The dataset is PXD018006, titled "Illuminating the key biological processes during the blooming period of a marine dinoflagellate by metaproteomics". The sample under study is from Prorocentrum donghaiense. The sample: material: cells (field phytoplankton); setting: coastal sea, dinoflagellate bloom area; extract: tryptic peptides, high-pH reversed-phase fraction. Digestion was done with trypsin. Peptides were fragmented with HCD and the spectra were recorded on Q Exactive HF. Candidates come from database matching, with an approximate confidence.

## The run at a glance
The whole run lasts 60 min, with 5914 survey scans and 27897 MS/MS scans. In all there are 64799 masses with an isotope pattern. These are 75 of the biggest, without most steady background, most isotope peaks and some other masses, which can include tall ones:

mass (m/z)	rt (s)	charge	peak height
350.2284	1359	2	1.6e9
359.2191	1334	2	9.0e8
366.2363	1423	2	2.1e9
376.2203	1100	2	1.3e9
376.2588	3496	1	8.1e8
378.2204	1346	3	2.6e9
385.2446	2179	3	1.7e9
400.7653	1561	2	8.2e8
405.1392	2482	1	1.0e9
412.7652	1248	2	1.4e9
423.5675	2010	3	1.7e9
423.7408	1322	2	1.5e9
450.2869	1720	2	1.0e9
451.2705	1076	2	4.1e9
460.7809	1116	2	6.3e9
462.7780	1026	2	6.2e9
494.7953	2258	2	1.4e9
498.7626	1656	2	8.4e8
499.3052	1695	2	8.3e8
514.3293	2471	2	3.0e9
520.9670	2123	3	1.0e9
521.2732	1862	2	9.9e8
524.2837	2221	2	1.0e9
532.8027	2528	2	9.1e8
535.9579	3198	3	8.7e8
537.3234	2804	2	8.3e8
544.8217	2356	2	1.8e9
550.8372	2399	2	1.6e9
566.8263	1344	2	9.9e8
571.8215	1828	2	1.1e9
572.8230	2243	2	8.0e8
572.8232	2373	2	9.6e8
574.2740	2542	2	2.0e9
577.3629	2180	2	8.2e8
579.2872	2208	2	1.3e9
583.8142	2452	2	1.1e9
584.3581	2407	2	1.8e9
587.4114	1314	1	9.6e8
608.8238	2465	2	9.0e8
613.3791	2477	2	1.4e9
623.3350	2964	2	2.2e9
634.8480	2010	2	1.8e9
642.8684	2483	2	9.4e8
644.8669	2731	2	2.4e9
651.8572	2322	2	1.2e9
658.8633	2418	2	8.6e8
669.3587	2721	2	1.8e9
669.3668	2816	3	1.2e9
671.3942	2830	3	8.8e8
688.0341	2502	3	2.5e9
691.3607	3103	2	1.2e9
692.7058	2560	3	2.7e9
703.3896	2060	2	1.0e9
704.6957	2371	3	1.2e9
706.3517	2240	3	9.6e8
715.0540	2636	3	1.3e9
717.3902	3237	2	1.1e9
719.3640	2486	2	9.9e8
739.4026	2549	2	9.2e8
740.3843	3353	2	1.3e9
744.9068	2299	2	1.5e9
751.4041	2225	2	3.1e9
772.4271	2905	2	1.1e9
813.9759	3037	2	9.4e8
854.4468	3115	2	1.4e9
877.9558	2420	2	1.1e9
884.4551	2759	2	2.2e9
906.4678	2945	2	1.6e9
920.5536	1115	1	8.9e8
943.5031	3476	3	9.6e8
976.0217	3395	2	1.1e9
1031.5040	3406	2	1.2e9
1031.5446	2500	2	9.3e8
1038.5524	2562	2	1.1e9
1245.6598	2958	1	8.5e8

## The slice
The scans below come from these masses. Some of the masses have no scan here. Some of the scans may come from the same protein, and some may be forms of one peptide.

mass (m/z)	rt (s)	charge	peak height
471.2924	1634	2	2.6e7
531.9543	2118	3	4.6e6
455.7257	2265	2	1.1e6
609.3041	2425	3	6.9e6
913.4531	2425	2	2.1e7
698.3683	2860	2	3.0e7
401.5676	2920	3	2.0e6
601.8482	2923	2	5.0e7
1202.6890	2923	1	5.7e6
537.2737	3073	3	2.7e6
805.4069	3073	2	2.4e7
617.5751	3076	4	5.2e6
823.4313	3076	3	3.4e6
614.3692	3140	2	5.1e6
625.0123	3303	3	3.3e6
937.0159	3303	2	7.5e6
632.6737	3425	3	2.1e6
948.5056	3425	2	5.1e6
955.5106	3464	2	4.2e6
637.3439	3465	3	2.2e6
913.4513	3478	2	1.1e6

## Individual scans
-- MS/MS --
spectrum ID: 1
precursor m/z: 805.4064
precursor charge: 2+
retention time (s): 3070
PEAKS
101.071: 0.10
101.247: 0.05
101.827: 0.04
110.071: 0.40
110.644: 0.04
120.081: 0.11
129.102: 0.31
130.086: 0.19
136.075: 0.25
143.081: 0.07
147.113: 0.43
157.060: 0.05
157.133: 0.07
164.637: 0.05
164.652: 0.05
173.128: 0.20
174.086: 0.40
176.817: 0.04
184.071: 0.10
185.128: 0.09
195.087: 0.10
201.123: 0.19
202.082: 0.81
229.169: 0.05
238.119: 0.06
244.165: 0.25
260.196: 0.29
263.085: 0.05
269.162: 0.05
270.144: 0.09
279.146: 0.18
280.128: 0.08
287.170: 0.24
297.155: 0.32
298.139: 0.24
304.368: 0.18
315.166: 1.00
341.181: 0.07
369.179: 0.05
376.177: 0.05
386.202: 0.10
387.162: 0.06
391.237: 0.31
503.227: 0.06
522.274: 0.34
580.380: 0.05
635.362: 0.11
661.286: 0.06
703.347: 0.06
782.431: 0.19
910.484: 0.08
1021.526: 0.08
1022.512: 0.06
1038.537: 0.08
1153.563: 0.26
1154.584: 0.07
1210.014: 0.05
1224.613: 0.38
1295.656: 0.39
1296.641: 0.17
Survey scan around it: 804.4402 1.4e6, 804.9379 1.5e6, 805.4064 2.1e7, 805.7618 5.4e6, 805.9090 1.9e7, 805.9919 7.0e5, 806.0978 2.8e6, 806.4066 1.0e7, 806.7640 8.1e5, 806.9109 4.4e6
Top candidate: NSLAADQQFLMMLK (near certain)
Fragment ions:
- y1 +K, 147.113
- y2 +L, 260.196
- y3 +M, 391.237
- y4 +M, 522.274
- y5 +L, 635.362
- y6 +F, 782.431
- y7 +Q, 910.484
- y8 +Q, 1038.537
- y9 +D, 1153.563
- y10 +A, 1224.613
- y11 +A, 1295.656
- b2 +NS, 202.082
- b3 +L, 315.166
- b4 +A, 386.202
- y1-H2O, 129.102
- y1-NH3, 130.086
- y8-NH3, 1021.526
- b2-H2O, 184.071
- b3-H2O, 297.155
- b3-NH3, 298.139
- b4-NH3, 369.179
- a2, 174.086
- a3, 287.170
- int. AA, 143.081
- int. LA-CO, 157.133
- int. SL-CO, 173.128
- int. LA, 185.128
- int. SL, 201.123
- int. MM, 263.085
- immonium Q, 101.071
- immonium F, 120.081

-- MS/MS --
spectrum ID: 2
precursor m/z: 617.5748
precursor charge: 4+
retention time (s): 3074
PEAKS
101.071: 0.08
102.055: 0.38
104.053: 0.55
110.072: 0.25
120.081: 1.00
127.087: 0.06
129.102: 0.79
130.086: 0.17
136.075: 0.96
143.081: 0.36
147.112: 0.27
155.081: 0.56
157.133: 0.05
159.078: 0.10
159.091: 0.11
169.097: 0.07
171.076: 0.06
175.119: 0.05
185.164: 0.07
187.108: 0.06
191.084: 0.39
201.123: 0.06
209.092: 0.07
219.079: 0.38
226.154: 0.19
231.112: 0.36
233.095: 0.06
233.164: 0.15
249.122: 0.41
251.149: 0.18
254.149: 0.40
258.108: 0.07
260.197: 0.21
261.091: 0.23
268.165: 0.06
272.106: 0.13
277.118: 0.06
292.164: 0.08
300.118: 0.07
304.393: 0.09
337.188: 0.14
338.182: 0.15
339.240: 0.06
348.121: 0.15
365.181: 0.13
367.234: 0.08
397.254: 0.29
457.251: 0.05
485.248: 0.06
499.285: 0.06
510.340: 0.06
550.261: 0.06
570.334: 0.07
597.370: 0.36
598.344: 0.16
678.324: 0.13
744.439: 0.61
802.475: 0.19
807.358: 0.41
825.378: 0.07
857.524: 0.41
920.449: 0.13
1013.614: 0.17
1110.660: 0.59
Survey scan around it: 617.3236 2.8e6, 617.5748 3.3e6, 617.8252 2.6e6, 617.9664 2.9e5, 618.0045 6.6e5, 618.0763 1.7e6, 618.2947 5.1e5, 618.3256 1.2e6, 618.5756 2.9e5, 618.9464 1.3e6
Top candidate: EFYKQEIASMEPGVLFSLHLK isolated at M+1 (near certain)
Fragment ions:
- y1 +K, 147.112
- y2 +L, 260.197
- y3 +H, 397.254
- y4 +L, 510.340
- y5 +S, 597.370
- y6 +F, 744.439
- y7 +L, 857.524
- y9 +GV, 1013.614
- y10 +P, 1110.660
- b2 +EF, 277.118
- b6, 825.378
- y1-H2O, 129.102
- y1-NH3, 130.086
- b4-H2O, 550.261
- b5-H2O, 678.324
- b6-H2O, 807.358
- b7-H2O, 920.449
- a1, 102.055
- a2, 249.122
- int. PG-CO, 127.087
- int. PG, 155.081
- int. AS, 159.078
- int. SM-CO, 191.084
- int. SL, 201.123
- int. SM, 219.079
- int. ME-CO, 233.095
- int. LH, 251.149
- int. PGV, 254.149
- int. QE, 258.108
- int. ME, 261.091
- int. YK, 292.164
- int. SLH, 338.182
- int. SME, 348.121
- int. PGVL, 367.234
- int. FSLH, 485.248
- int. KQEI, 499.285
- immonium Q, 101.071
- immonium M, 104.053
- immonium H, 110.072
- immonium F, 120.081
- immonium Y, 136.075

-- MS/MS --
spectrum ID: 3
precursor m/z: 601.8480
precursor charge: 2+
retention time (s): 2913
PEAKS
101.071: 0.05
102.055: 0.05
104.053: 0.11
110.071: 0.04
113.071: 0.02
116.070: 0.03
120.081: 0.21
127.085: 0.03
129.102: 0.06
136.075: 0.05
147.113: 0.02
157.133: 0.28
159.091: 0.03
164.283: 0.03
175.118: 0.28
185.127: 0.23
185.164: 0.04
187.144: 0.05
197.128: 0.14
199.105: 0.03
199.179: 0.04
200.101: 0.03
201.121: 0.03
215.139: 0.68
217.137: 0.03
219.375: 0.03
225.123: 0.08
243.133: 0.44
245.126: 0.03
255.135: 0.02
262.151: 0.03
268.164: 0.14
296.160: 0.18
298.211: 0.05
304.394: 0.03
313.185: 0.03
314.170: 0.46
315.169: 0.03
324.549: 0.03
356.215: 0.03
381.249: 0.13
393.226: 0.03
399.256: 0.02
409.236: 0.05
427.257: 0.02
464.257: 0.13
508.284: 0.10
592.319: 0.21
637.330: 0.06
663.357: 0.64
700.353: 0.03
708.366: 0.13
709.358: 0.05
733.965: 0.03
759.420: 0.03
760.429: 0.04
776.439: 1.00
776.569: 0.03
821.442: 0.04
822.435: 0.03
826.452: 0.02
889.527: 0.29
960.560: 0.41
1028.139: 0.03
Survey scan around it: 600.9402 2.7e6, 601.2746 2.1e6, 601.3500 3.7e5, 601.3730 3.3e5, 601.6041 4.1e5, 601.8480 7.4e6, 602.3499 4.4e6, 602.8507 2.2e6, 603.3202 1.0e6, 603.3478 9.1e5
Top candidate: ELAILAQAFAR (near certain)
Fragment ions:
- y1 +R, 175.118
- y3 +FA, 393.226
- y4 +A, 464.257
- y5 +Q, 592.319
- y6 +A, 663.357
- y7 +L, 776.439
- y8 +I, 889.527
- y9 +A, 960.560
- b2 +EL, 243.133
- b3 +A, 314.170
- b4 +I, 427.257
- y7-NH3, 759.420
- b2-H2O, 225.123
- b3-H2O, 296.160
- a1, 102.055
- a2, 215.139
- a4, 399.256
- int. LA-CO, 157.133
- int. LA, 185.127
- int. AQ, 200.101
- int. LAI, 298.211
- int. LAQ, 313.185
- immonium Q, 101.071
- immonium F, 120.081

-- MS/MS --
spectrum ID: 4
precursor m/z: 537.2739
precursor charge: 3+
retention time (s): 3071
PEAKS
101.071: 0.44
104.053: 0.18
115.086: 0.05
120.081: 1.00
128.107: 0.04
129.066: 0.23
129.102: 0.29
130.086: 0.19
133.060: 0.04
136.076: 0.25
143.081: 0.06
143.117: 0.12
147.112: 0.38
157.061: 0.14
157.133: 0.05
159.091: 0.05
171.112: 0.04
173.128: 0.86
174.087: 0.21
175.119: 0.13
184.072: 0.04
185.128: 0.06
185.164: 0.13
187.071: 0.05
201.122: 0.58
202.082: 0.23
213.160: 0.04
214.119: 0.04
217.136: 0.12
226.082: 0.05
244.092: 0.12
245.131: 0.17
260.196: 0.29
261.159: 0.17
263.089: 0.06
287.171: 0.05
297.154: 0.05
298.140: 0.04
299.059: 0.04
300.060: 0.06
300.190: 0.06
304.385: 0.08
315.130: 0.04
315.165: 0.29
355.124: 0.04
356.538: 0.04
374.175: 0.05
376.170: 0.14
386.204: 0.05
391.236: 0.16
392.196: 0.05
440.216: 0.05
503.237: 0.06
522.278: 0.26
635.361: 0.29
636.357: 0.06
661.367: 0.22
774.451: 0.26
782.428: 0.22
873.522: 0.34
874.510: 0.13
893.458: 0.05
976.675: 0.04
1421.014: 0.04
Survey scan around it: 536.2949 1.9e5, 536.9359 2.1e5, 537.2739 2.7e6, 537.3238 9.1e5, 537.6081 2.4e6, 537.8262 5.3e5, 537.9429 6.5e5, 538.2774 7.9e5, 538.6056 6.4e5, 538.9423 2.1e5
Same neutral mass as scan 1, in a different charge state and at about the same time. The peaks in common include scan 1's b3, b4, y1, y2, y3, y4, y5 and y6.
Top candidate: NSLAADQQFLMMLK (near certain)
Fragment ions:
- y1 +K, 147.112
- y2 +L, 260.196
- y3 +M, 391.236
- y4 +M, 522.278
- y5 +L, 635.361
- y6 +F, 782.428
- b2 +NS, 202.082
- b3 +L, 315.165
- b4 +A, 386.204
- y1-H2O, 129.102
- y1-NH3, 130.086
- y7-NH3, 893.458
- b2-H2O, 184.072
- b3-H2O, 297.154
- b3-NH3, 298.140
- b5-NH3, 440.216
- a2, 174.087
- a3, 287.171
- int. ADQ, 315.130
- int. LMM, 376.170
- int. FLM, 392.196
- immonium Q, 101.071
- immonium M, 104.053
- immonium F, 120.081

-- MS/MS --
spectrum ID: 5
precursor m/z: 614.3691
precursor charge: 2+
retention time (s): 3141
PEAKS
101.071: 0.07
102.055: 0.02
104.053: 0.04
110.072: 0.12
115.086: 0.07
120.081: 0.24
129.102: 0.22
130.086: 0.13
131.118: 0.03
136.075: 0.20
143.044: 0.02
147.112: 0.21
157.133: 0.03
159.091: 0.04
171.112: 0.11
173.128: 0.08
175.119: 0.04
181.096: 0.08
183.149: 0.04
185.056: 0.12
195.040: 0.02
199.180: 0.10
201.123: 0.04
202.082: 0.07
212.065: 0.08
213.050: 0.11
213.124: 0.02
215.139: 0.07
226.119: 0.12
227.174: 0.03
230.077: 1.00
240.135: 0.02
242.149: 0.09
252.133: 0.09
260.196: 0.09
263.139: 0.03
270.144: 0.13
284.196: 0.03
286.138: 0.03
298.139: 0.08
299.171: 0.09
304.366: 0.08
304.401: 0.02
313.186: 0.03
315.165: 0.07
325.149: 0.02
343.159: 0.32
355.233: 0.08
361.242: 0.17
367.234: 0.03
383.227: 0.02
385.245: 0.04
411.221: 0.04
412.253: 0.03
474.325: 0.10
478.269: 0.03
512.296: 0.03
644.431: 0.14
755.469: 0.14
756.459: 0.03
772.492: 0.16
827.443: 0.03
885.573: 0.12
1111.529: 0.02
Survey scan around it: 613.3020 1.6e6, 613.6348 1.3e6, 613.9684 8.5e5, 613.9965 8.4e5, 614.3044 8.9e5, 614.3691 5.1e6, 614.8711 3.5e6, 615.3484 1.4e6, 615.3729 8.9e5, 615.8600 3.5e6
Top candidate: DNLLQGIITLK (near certain)
Fragment ions:
- y1 +K, 147.112
- y2 +L, 260.196
- y3 +T, 361.242
- y4 +I, 474.325
- y6 +GI, 644.431
- y7 +Q, 772.492
- y8 +L, 885.573
- b2 +DN, 230.077
- b3 +L, 343.159
- y1-H2O, 129.102
- y1-NH3, 130.086
- y7-NH3, 755.469
- b2-H2O, 212.065
- b2-NH3, 213.050
- b3-H2O, 325.149
- a2, 202.082
- a3, 315.165
- int. GI, 171.112
- int. LL-CO, 199.180
- int. IT, 215.139
- int. LL, 227.174
- int. LQ, 242.149
- int. GII, 284.196
- int. LQG, 299.171
- int. LLQ, 355.233
- int. GIIT, 385.245
- int. LLQG, 412.253
- immonium Q, 101.071

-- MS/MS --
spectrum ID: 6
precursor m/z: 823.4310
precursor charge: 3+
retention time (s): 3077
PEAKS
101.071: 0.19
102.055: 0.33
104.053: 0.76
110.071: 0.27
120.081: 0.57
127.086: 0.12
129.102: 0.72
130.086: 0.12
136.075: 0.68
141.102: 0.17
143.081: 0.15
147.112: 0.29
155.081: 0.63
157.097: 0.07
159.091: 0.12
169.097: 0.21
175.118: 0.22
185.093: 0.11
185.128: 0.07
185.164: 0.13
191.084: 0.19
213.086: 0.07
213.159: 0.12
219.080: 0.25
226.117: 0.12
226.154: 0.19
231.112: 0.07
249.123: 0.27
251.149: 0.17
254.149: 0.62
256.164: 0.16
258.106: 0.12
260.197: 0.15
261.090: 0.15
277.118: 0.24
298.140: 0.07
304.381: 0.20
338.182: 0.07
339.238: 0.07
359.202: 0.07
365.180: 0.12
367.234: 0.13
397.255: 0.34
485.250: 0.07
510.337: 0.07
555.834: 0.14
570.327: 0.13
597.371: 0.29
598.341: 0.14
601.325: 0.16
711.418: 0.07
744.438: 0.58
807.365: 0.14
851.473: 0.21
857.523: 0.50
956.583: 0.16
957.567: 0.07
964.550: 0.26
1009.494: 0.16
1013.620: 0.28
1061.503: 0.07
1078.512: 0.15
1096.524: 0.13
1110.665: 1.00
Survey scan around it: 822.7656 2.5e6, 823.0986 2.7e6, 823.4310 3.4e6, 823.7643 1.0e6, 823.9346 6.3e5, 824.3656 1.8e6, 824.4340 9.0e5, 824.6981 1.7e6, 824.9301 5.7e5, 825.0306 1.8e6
Top candidate: EFYKQEIASMEPGVLFSLHLK isolated at M+2 (near certain)
Fragment ions:
- y1 +K, 147.112
- y2 +L, 260.197
- y3 +H, 397.255
- y4 +L, 510.337
- y5 +S, 597.371
- y6 +F, 744.438
- y7 +L, 857.523
- y8 +V, 956.583
- y9 +G, 1013.620
- y10 +P, 1110.665
- y10++, 555.834
- b2 +EF, 277.118
- b8, 1009.494
- b9 +S, 1096.524
- y1-H2O, 129.102
- y1-NH3, 130.086
- b6-H2O, 807.365
- b9-H2O, 1078.512
- a1, 102.055
- a2, 249.123
- int. PG-CO, 127.086
- int. PG, 155.081
- int. GV, 157.097
- int. IA, 185.128
- int. VL-CO, 185.164
- int. SM-CO, 191.084
- int. VL, 213.159
- int. SM, 219.080
- int. LH, 251.149
- int. PGV, 254.149
- int. QE, 258.106
- int. ME, 261.090
- int. SLH, 338.182
- int. PGVL, 367.234
- int. FSLH, 485.250
- immonium Q, 101.071
- immonium M, 104.053
- immonium H, 110.071
- immonium F, 120.081
- immonium Y, 136.075

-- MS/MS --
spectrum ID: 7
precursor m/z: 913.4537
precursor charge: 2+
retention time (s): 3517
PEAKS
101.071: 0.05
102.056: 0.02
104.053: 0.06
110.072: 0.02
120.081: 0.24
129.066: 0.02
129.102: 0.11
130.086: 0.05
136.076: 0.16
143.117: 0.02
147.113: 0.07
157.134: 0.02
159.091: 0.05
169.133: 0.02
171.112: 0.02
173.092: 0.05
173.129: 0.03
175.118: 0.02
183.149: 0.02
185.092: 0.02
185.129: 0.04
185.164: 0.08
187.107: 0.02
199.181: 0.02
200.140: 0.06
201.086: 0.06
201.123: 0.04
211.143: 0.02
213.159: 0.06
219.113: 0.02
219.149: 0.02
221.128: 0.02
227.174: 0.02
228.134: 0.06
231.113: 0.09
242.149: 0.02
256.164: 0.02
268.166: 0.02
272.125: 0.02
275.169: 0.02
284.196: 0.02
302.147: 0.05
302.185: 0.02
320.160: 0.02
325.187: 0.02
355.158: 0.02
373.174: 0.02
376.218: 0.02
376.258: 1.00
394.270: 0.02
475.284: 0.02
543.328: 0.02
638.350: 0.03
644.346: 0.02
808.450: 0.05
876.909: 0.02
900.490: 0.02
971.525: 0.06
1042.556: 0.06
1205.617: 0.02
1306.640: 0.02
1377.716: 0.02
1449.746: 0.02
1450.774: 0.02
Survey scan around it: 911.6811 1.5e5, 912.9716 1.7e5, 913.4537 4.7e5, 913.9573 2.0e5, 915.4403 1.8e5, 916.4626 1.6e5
Top candidate: FTAEATYAYGIYTVGAK (near certain)
Fragment ions:
- y1 +K, 147.113
- y3 +GA, 275.169
- y5 +TV, 475.284
- y6 +Y, 638.350
- y8 +GI, 808.450
- y9 +Y, 971.525
- y10 +A, 1042.556
- y11 +Y, 1205.617
- y13 +AT, 1377.716
- b3 +FTA, 320.160
- y1-H2O, 129.102
- y1-NH3, 130.086
- y2-H2O, 200.140
- y2-NH3, 201.123
- b2-H2O, 231.113
- b3-H2O, 302.147
- a2, 221.128
- int. VGA, 228.134
- int. AEA, 272.125
- int. TAEA, 373.174
- immonium E, 102.056
- immonium F, 120.081
- immonium Y, 136.076

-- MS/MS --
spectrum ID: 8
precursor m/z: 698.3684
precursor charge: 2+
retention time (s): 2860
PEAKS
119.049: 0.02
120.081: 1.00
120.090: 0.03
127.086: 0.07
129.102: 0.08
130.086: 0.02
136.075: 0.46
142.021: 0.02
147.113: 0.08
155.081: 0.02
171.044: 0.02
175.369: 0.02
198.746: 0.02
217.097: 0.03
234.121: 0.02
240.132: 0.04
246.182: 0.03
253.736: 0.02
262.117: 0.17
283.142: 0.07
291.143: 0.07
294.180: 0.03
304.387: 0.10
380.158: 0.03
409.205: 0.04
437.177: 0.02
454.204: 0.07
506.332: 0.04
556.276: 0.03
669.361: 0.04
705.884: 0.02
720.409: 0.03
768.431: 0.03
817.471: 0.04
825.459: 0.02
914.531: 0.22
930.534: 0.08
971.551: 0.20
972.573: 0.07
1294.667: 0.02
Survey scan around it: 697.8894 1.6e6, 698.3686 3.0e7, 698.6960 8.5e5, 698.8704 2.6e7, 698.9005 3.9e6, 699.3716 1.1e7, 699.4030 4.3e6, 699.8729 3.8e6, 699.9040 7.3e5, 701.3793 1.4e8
Top candidate: GGFYGPPVDFIVK (near certain)
Fragment ions:
- y1 +K, 147.113
- y2 +V, 246.182
- y4 +FI, 506.332
- y7 +PVD, 817.471
- y8 +P, 914.531
- y9 +G, 971.551
- b3 +GGF, 262.117
- y1-H2O, 129.102
- y1-NH3, 130.086
- a3, 234.121
- int. GP-CO, 127.086
- int. GP, 155.081
- int. PPV, 294.180
- int. PPVD, 409.205
- int. PPVDF, 556.276
- int. PPVDFI, 669.361
- immonium F, 120.081
- immonium Y, 136.075

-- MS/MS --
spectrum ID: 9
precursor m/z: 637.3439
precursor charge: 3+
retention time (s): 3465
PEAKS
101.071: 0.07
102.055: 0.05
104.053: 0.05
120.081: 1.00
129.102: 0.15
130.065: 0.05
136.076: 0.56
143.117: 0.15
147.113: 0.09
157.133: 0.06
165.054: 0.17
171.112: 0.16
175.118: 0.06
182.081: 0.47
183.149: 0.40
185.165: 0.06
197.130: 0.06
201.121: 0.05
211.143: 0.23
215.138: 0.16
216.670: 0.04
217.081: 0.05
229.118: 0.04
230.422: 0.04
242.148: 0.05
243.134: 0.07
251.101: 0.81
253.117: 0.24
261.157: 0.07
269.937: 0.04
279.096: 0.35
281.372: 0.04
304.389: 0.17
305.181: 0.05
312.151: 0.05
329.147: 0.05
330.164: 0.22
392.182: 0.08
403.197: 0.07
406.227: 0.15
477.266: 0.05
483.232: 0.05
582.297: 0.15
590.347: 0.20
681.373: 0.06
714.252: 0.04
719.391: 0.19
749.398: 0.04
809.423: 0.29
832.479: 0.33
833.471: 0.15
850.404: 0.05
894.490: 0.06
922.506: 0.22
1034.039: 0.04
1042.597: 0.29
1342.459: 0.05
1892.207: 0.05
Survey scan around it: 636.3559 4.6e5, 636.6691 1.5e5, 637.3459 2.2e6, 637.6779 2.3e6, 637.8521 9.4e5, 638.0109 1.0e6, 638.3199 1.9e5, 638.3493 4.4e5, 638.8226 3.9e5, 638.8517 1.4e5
Top candidate: not identified

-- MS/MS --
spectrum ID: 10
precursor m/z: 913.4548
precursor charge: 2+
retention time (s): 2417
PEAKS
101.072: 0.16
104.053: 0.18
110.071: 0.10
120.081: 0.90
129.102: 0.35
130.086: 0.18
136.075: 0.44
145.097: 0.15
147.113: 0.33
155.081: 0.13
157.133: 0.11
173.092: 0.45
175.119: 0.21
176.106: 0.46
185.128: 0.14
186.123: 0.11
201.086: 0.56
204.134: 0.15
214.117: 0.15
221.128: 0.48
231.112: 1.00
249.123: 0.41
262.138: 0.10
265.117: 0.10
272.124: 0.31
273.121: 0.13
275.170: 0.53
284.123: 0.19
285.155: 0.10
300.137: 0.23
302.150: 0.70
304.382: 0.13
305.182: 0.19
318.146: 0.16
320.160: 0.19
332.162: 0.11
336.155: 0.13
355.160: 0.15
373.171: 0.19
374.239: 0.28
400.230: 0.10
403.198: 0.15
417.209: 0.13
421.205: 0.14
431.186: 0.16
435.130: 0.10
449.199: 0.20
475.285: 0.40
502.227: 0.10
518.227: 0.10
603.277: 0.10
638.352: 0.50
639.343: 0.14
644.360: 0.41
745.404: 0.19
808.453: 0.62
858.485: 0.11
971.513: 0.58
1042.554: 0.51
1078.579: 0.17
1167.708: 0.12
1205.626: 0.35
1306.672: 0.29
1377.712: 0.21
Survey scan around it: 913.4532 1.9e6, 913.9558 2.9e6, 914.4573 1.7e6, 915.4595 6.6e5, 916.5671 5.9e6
Same precursor as scan 7, but 18 min earlier. Recurring here: that scan's y3, y5, y6, y8, y9, y10, y11 and y13.
Top candidate: FTAEATYAYGIYTVGAK (near certain)
Fragment ions:
- y1 +K, 147.113
- y3 +GA, 275.170
- y4 +V, 374.239
- y5 +T, 475.285
- y6 +Y, 638.352
- y8 +GI, 808.453
- y9 +Y, 971.513
- y10 +A, 1042.554
- y11 +Y, 1205.626
- y12 +T, 1306.672
- y13 +A, 1377.712
- b2 +FT, 249.123
- b3 +A, 320.160
- b4 +E, 449.199
- y1-H2O, 129.102
- y1-NH3, 130.086
- b2-H2O, 231.112
- b3-H2O, 302.150
- b4-H2O, 431.186
- b5-H2O, 502.227
- b6-H2O, 603.277
- a2, 221.128
- a4, 421.205
- int. TA-CO, 145.097
- int. TA-H2O, 155.081
- int. TA, 173.092
- int. AE, 201.086
- int. TY, 265.117
- int. AEA, 272.124
- int. ATY-H2O, 318.146
- int. ATY, 336.155
- int. TAEA, 373.171
- immonium F, 120.081
- immonium Y, 136.075

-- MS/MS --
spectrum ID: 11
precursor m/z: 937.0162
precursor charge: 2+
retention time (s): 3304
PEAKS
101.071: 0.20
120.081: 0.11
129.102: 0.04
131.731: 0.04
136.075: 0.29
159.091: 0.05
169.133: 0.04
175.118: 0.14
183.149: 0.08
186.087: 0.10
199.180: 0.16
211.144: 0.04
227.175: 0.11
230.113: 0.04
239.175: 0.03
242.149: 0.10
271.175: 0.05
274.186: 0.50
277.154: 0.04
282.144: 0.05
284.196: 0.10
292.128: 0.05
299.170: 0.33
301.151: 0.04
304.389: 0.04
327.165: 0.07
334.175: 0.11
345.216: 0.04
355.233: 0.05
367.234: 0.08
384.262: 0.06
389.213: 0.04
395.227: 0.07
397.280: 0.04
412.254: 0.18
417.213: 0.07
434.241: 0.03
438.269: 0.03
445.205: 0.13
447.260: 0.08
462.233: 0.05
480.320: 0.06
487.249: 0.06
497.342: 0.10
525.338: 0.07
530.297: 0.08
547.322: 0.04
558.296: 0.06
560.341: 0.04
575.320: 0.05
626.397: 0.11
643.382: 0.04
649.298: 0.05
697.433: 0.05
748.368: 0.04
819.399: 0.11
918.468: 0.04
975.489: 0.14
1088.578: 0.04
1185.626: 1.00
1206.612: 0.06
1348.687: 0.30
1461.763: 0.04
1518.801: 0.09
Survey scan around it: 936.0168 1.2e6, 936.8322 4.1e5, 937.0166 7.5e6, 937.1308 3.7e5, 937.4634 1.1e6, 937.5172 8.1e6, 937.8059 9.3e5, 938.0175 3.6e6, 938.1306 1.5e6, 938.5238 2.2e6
Top candidate: LLQGLYPLGVAVMEDVR (near certain)
Fragment ions:
- y1 +R, 175.118
- y2 +V, 274.186
- y3 +D, 389.213
- y5 +ME, 649.298
- y6 +V, 748.368
- y7 +A, 819.399
- y8 +V, 918.468
- y9 +G, 975.489
- y10 +L, 1088.578
- y11 +P, 1185.626
- y12 +Y, 1348.687
- y13 +L, 1461.763
- y14 +G, 1518.801
- b2 +LL, 227.175
- b3 +Q, 355.233
- b4 +G, 412.254
- b5 +L, 525.338
- b4-NH3, 395.227
- a2, 199.180
- a4, 384.262
- a5, 497.342
- int. PL-CO, 183.149
- int. QG, 186.087
- int. PL, 211.144
- int. LQ, 242.149
- int. LY, 277.154
- int. LQG, 299.170
- int. GLY, 334.175
- int. PLGV, 367.234
- int. PLGVA, 438.269
- int. QGLY, 462.233
- immonium Q, 101.071
- immonium Y, 136.075

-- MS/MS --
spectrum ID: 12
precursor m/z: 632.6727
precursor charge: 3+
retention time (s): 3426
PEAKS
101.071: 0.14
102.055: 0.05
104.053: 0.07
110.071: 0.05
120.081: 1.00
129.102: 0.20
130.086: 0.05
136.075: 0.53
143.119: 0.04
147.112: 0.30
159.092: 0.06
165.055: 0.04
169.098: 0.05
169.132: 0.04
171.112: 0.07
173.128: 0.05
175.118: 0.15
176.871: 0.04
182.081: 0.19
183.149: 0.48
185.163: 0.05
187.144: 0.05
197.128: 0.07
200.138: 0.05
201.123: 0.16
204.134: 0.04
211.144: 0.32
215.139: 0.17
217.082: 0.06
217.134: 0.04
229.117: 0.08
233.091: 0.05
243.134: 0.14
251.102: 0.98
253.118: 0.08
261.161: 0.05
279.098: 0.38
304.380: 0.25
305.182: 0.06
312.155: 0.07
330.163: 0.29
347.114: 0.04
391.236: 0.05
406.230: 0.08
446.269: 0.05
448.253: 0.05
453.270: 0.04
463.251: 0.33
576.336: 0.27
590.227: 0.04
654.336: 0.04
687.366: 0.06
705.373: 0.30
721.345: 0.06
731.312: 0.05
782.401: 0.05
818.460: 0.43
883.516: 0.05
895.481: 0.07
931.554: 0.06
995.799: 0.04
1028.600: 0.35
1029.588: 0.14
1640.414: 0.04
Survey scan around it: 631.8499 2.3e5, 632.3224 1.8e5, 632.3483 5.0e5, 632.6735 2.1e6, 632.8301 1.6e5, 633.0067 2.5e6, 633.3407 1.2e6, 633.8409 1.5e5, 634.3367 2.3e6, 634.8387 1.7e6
Top candidate: DYLTDLFPIIELGTSAK (very likely)
Fragment ions:
- y1 +K, 147.112
- y3 +SA, 305.182
- y4 +T, 406.230
- y5 +G, 463.251
- y6 +L, 576.336
- y7 +E, 705.373
- y8 +I, 818.460
- y9 +I, 931.554
- y10 +P, 1028.600
- b2 +DY, 279.098
- b6, 721.345
- y1-H2O, 129.102
- y1-NH3, 130.086
- y2-H2O, 200.138
- y2-NH3, 201.123
- y7-H2O, 687.366
- a2, 251.102
- int. LG-CO, 143.119
- int. LG, 171.112
- int. PI-CO, 183.149
- int. LT-CO, 187.144
- int. LT-H2O, 197.128
- int. PI, 211.144
- int. LT, 215.139
- int. TD, 217.082
- int. DL, 229.117
- int. IE, 243.134
- int. LF, 261.161
- int. PIIE, 453.270
- immonium E, 102.055
- immonium F, 120.081
- immonium Y, 136.075

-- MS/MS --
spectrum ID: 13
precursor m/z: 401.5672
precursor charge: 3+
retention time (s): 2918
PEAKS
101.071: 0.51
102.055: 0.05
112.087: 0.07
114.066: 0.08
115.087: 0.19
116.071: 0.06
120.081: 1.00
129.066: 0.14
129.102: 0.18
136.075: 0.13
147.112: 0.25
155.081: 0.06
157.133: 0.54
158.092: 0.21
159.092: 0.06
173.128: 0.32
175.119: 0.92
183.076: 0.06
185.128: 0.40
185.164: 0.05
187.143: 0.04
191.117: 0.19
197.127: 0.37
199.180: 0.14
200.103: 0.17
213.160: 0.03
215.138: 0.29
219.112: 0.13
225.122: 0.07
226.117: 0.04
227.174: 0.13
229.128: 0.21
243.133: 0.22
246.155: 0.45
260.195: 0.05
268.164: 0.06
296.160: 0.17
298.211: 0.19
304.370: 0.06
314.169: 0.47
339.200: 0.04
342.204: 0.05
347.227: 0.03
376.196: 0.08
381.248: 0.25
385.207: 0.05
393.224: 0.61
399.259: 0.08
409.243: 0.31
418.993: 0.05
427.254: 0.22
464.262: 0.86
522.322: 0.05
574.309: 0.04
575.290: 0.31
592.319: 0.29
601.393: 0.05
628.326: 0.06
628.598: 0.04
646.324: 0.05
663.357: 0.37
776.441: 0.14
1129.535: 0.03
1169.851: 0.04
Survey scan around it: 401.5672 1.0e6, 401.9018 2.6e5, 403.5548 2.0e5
The same neutral mass as scan 3, at another charge and at about the same time. Shared peaks include scan 3's b3, b4, y1, y3, y4, y5, y6 and y7.
Top candidate: ELAILAQAFAR (near certain)
Fragment ions:
- y1 +R, 175.119
- y2 +A, 246.155
- y3 +F, 393.224
- y4 +A, 464.262
- y5 +Q, 592.319
- y6 +A, 663.357
- y7 +L, 776.441
- b2 +EL, 243.133
- b3 +A, 314.169
- b4 +I, 427.254
- y1-NH3, 158.092
- y2-NH3, 229.128
- y3-NH3, 376.196
- y5-NH3, 575.290
- y6-NH3, 646.324
- b2-H2O, 225.122
- b3-H2O, 296.160
- b4-H2O, 409.243
- a1, 102.055
- a2, 215.138
- a4, 399.259
- int. LA-CO, 157.133
- int. LA, 185.128
- int. AF-CO, 191.117
- int. IL-CO, 199.180
- int. AQ, 200.103
- int. AF, 219.112
- int. IL, 227.174
- int. LAI, 298.211
- immonium Q, 101.071
- immonium R-NH3, 112.087
- immonium F, 120.081

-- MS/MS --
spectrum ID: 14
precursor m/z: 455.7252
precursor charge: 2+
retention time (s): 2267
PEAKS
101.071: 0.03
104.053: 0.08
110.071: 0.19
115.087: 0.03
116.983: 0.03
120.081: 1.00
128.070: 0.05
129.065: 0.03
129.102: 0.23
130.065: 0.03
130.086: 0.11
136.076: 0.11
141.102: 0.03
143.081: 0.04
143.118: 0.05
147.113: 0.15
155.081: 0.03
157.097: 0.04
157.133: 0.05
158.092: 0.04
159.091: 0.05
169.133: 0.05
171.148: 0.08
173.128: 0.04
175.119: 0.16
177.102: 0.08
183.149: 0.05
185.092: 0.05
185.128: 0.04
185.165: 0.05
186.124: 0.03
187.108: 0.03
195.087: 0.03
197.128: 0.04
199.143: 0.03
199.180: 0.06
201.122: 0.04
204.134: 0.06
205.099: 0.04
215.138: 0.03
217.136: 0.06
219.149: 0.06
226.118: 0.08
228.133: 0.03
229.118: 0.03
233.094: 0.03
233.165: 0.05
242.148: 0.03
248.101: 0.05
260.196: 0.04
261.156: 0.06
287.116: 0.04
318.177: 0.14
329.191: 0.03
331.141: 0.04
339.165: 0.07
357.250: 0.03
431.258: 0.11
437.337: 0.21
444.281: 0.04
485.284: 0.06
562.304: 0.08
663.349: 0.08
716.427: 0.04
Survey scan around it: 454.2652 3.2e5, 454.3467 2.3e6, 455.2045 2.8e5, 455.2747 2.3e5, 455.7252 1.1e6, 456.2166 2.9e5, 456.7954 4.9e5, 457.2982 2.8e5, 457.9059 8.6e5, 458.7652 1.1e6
Top candidate: (carb)-GFTMIGGGK (very likely)
Fragment ions:
- y1 +K, 147.113
- y2 +G, 204.134
- y3 +G, 261.156
- y4 +G, 318.177
- y5 +I, 431.258
- y6 +M, 562.304
- y7 +T, 663.349
- b2 +(carb)-GF, 248.101
- y1-H2O, 129.102
- y1-NH3, 130.086
- y2-H2O, 186.124
- y2-NH3, 187.108
- b3-H2O, 331.141
- int. TM-CO, 205.099
- int. IGG, 228.133
- int. TM, 233.094
- immonium M, 104.053
- immonium F, 120.081

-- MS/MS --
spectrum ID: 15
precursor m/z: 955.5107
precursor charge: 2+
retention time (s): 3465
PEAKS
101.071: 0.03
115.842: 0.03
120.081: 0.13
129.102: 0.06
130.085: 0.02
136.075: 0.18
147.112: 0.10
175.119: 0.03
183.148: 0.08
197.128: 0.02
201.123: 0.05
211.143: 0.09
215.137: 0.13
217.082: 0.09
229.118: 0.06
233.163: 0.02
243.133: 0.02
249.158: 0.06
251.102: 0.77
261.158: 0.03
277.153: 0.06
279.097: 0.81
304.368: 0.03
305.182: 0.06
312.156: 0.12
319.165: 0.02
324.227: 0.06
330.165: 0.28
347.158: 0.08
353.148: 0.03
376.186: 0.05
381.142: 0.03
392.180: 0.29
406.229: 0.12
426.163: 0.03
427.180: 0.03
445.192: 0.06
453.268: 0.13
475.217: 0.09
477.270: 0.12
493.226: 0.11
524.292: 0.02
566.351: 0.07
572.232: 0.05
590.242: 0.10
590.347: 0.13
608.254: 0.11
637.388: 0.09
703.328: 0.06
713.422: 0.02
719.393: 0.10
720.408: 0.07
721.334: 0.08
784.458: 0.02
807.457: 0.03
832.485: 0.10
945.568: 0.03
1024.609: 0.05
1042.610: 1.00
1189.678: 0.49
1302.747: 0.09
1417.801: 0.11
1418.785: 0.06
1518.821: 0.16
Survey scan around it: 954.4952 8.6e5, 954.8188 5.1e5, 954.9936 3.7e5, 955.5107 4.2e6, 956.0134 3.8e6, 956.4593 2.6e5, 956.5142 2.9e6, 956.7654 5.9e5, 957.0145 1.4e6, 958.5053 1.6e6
Top candidate: unidentified

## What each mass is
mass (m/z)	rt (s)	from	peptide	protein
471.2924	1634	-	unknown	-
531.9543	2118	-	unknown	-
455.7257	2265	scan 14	(carb)-GFTMIGGGK	Uncharacterized protein (A0ABN9WET5)
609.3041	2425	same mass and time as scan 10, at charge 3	FTAEATYAYGIYTVGAK	Uncharacterized protein (A0ABN9WET5)
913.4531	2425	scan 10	FTAEATYAYGIYTVGAK	Uncharacterized protein (A0ABN9WET5)
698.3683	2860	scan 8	GGFYGPPVDFIVK	a variant or close relative of Uncharacterized protein (A0ABN9TUJ9)
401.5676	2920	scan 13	ELAILAQAFAR	EF-hand domain-containing protein (A0ABN9T379)
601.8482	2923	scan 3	ELAILAQAFAR	EF-hand domain-containing protein (A0ABN9T379)
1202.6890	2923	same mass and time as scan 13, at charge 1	ELAILAQAFAR	EF-hand domain-containing protein (A0ABN9T379)
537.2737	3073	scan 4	NSLAADQQFLMMLK	Uncharacterized protein (A0ABN9WSE5)
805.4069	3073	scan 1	NSLAADQQFLMMLK	Uncharacterized protein (A0ABN9WSE5)
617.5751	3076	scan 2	EFYKQEIASMEPGVLFSLHLK isolated at M+1	EF-hand domain-containing protein (A0ABN9T379)
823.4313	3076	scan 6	EFYKQEIASMEPGVLFSLHLK isolated at M+2	EF-hand domain-containing protein (A0ABN9T379)
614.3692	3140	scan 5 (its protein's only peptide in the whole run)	DNLLQGIITLK	Chloride channel protein (A0ABN9R1J1) (rests on one peptide)
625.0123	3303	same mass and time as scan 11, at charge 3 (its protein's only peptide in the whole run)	LLQGLYPLGVAVMEDVR	Uncharacterized protein (A0ABN9Y1U4) (rests on one peptide)
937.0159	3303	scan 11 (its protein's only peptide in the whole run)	LLQGLYPLGVAVMEDVR	Uncharacterized protein (A0ABN9Y1U4) (rests on one peptide)
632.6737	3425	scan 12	DYLTDLFPIIELGTSAK	EF-hand domain-containing protein (A0ABN9T379)
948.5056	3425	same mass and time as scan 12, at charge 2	DYLTDLFPIIELGTSAK	EF-hand domain-containing protein (A0ABN9T379)
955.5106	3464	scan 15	unknown	-
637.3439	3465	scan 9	unknown	-
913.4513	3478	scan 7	FTAEATYAYGIYTVGAK	Uncharacterized protein (A0ABN9WET5)

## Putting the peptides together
- Scans 2, 3, 6, 12 and 13: 3 peptides of EF-hand domain-containing protein (PCOR1329_LOCUS35103, A0ABN9T379, Prorocentrum cordatum). These scans cover residues 56-66, 376-396 and 688-704 of its 886 residues.
- Scans 7, 10 and 14: 2 peptides of Uncharacterized protein (PCOR1329_LOCUS66673, A0ABN9WET5, Prorocentrum cordatum). These scans cover residues 139-155 and 251-259 of its 276 residues.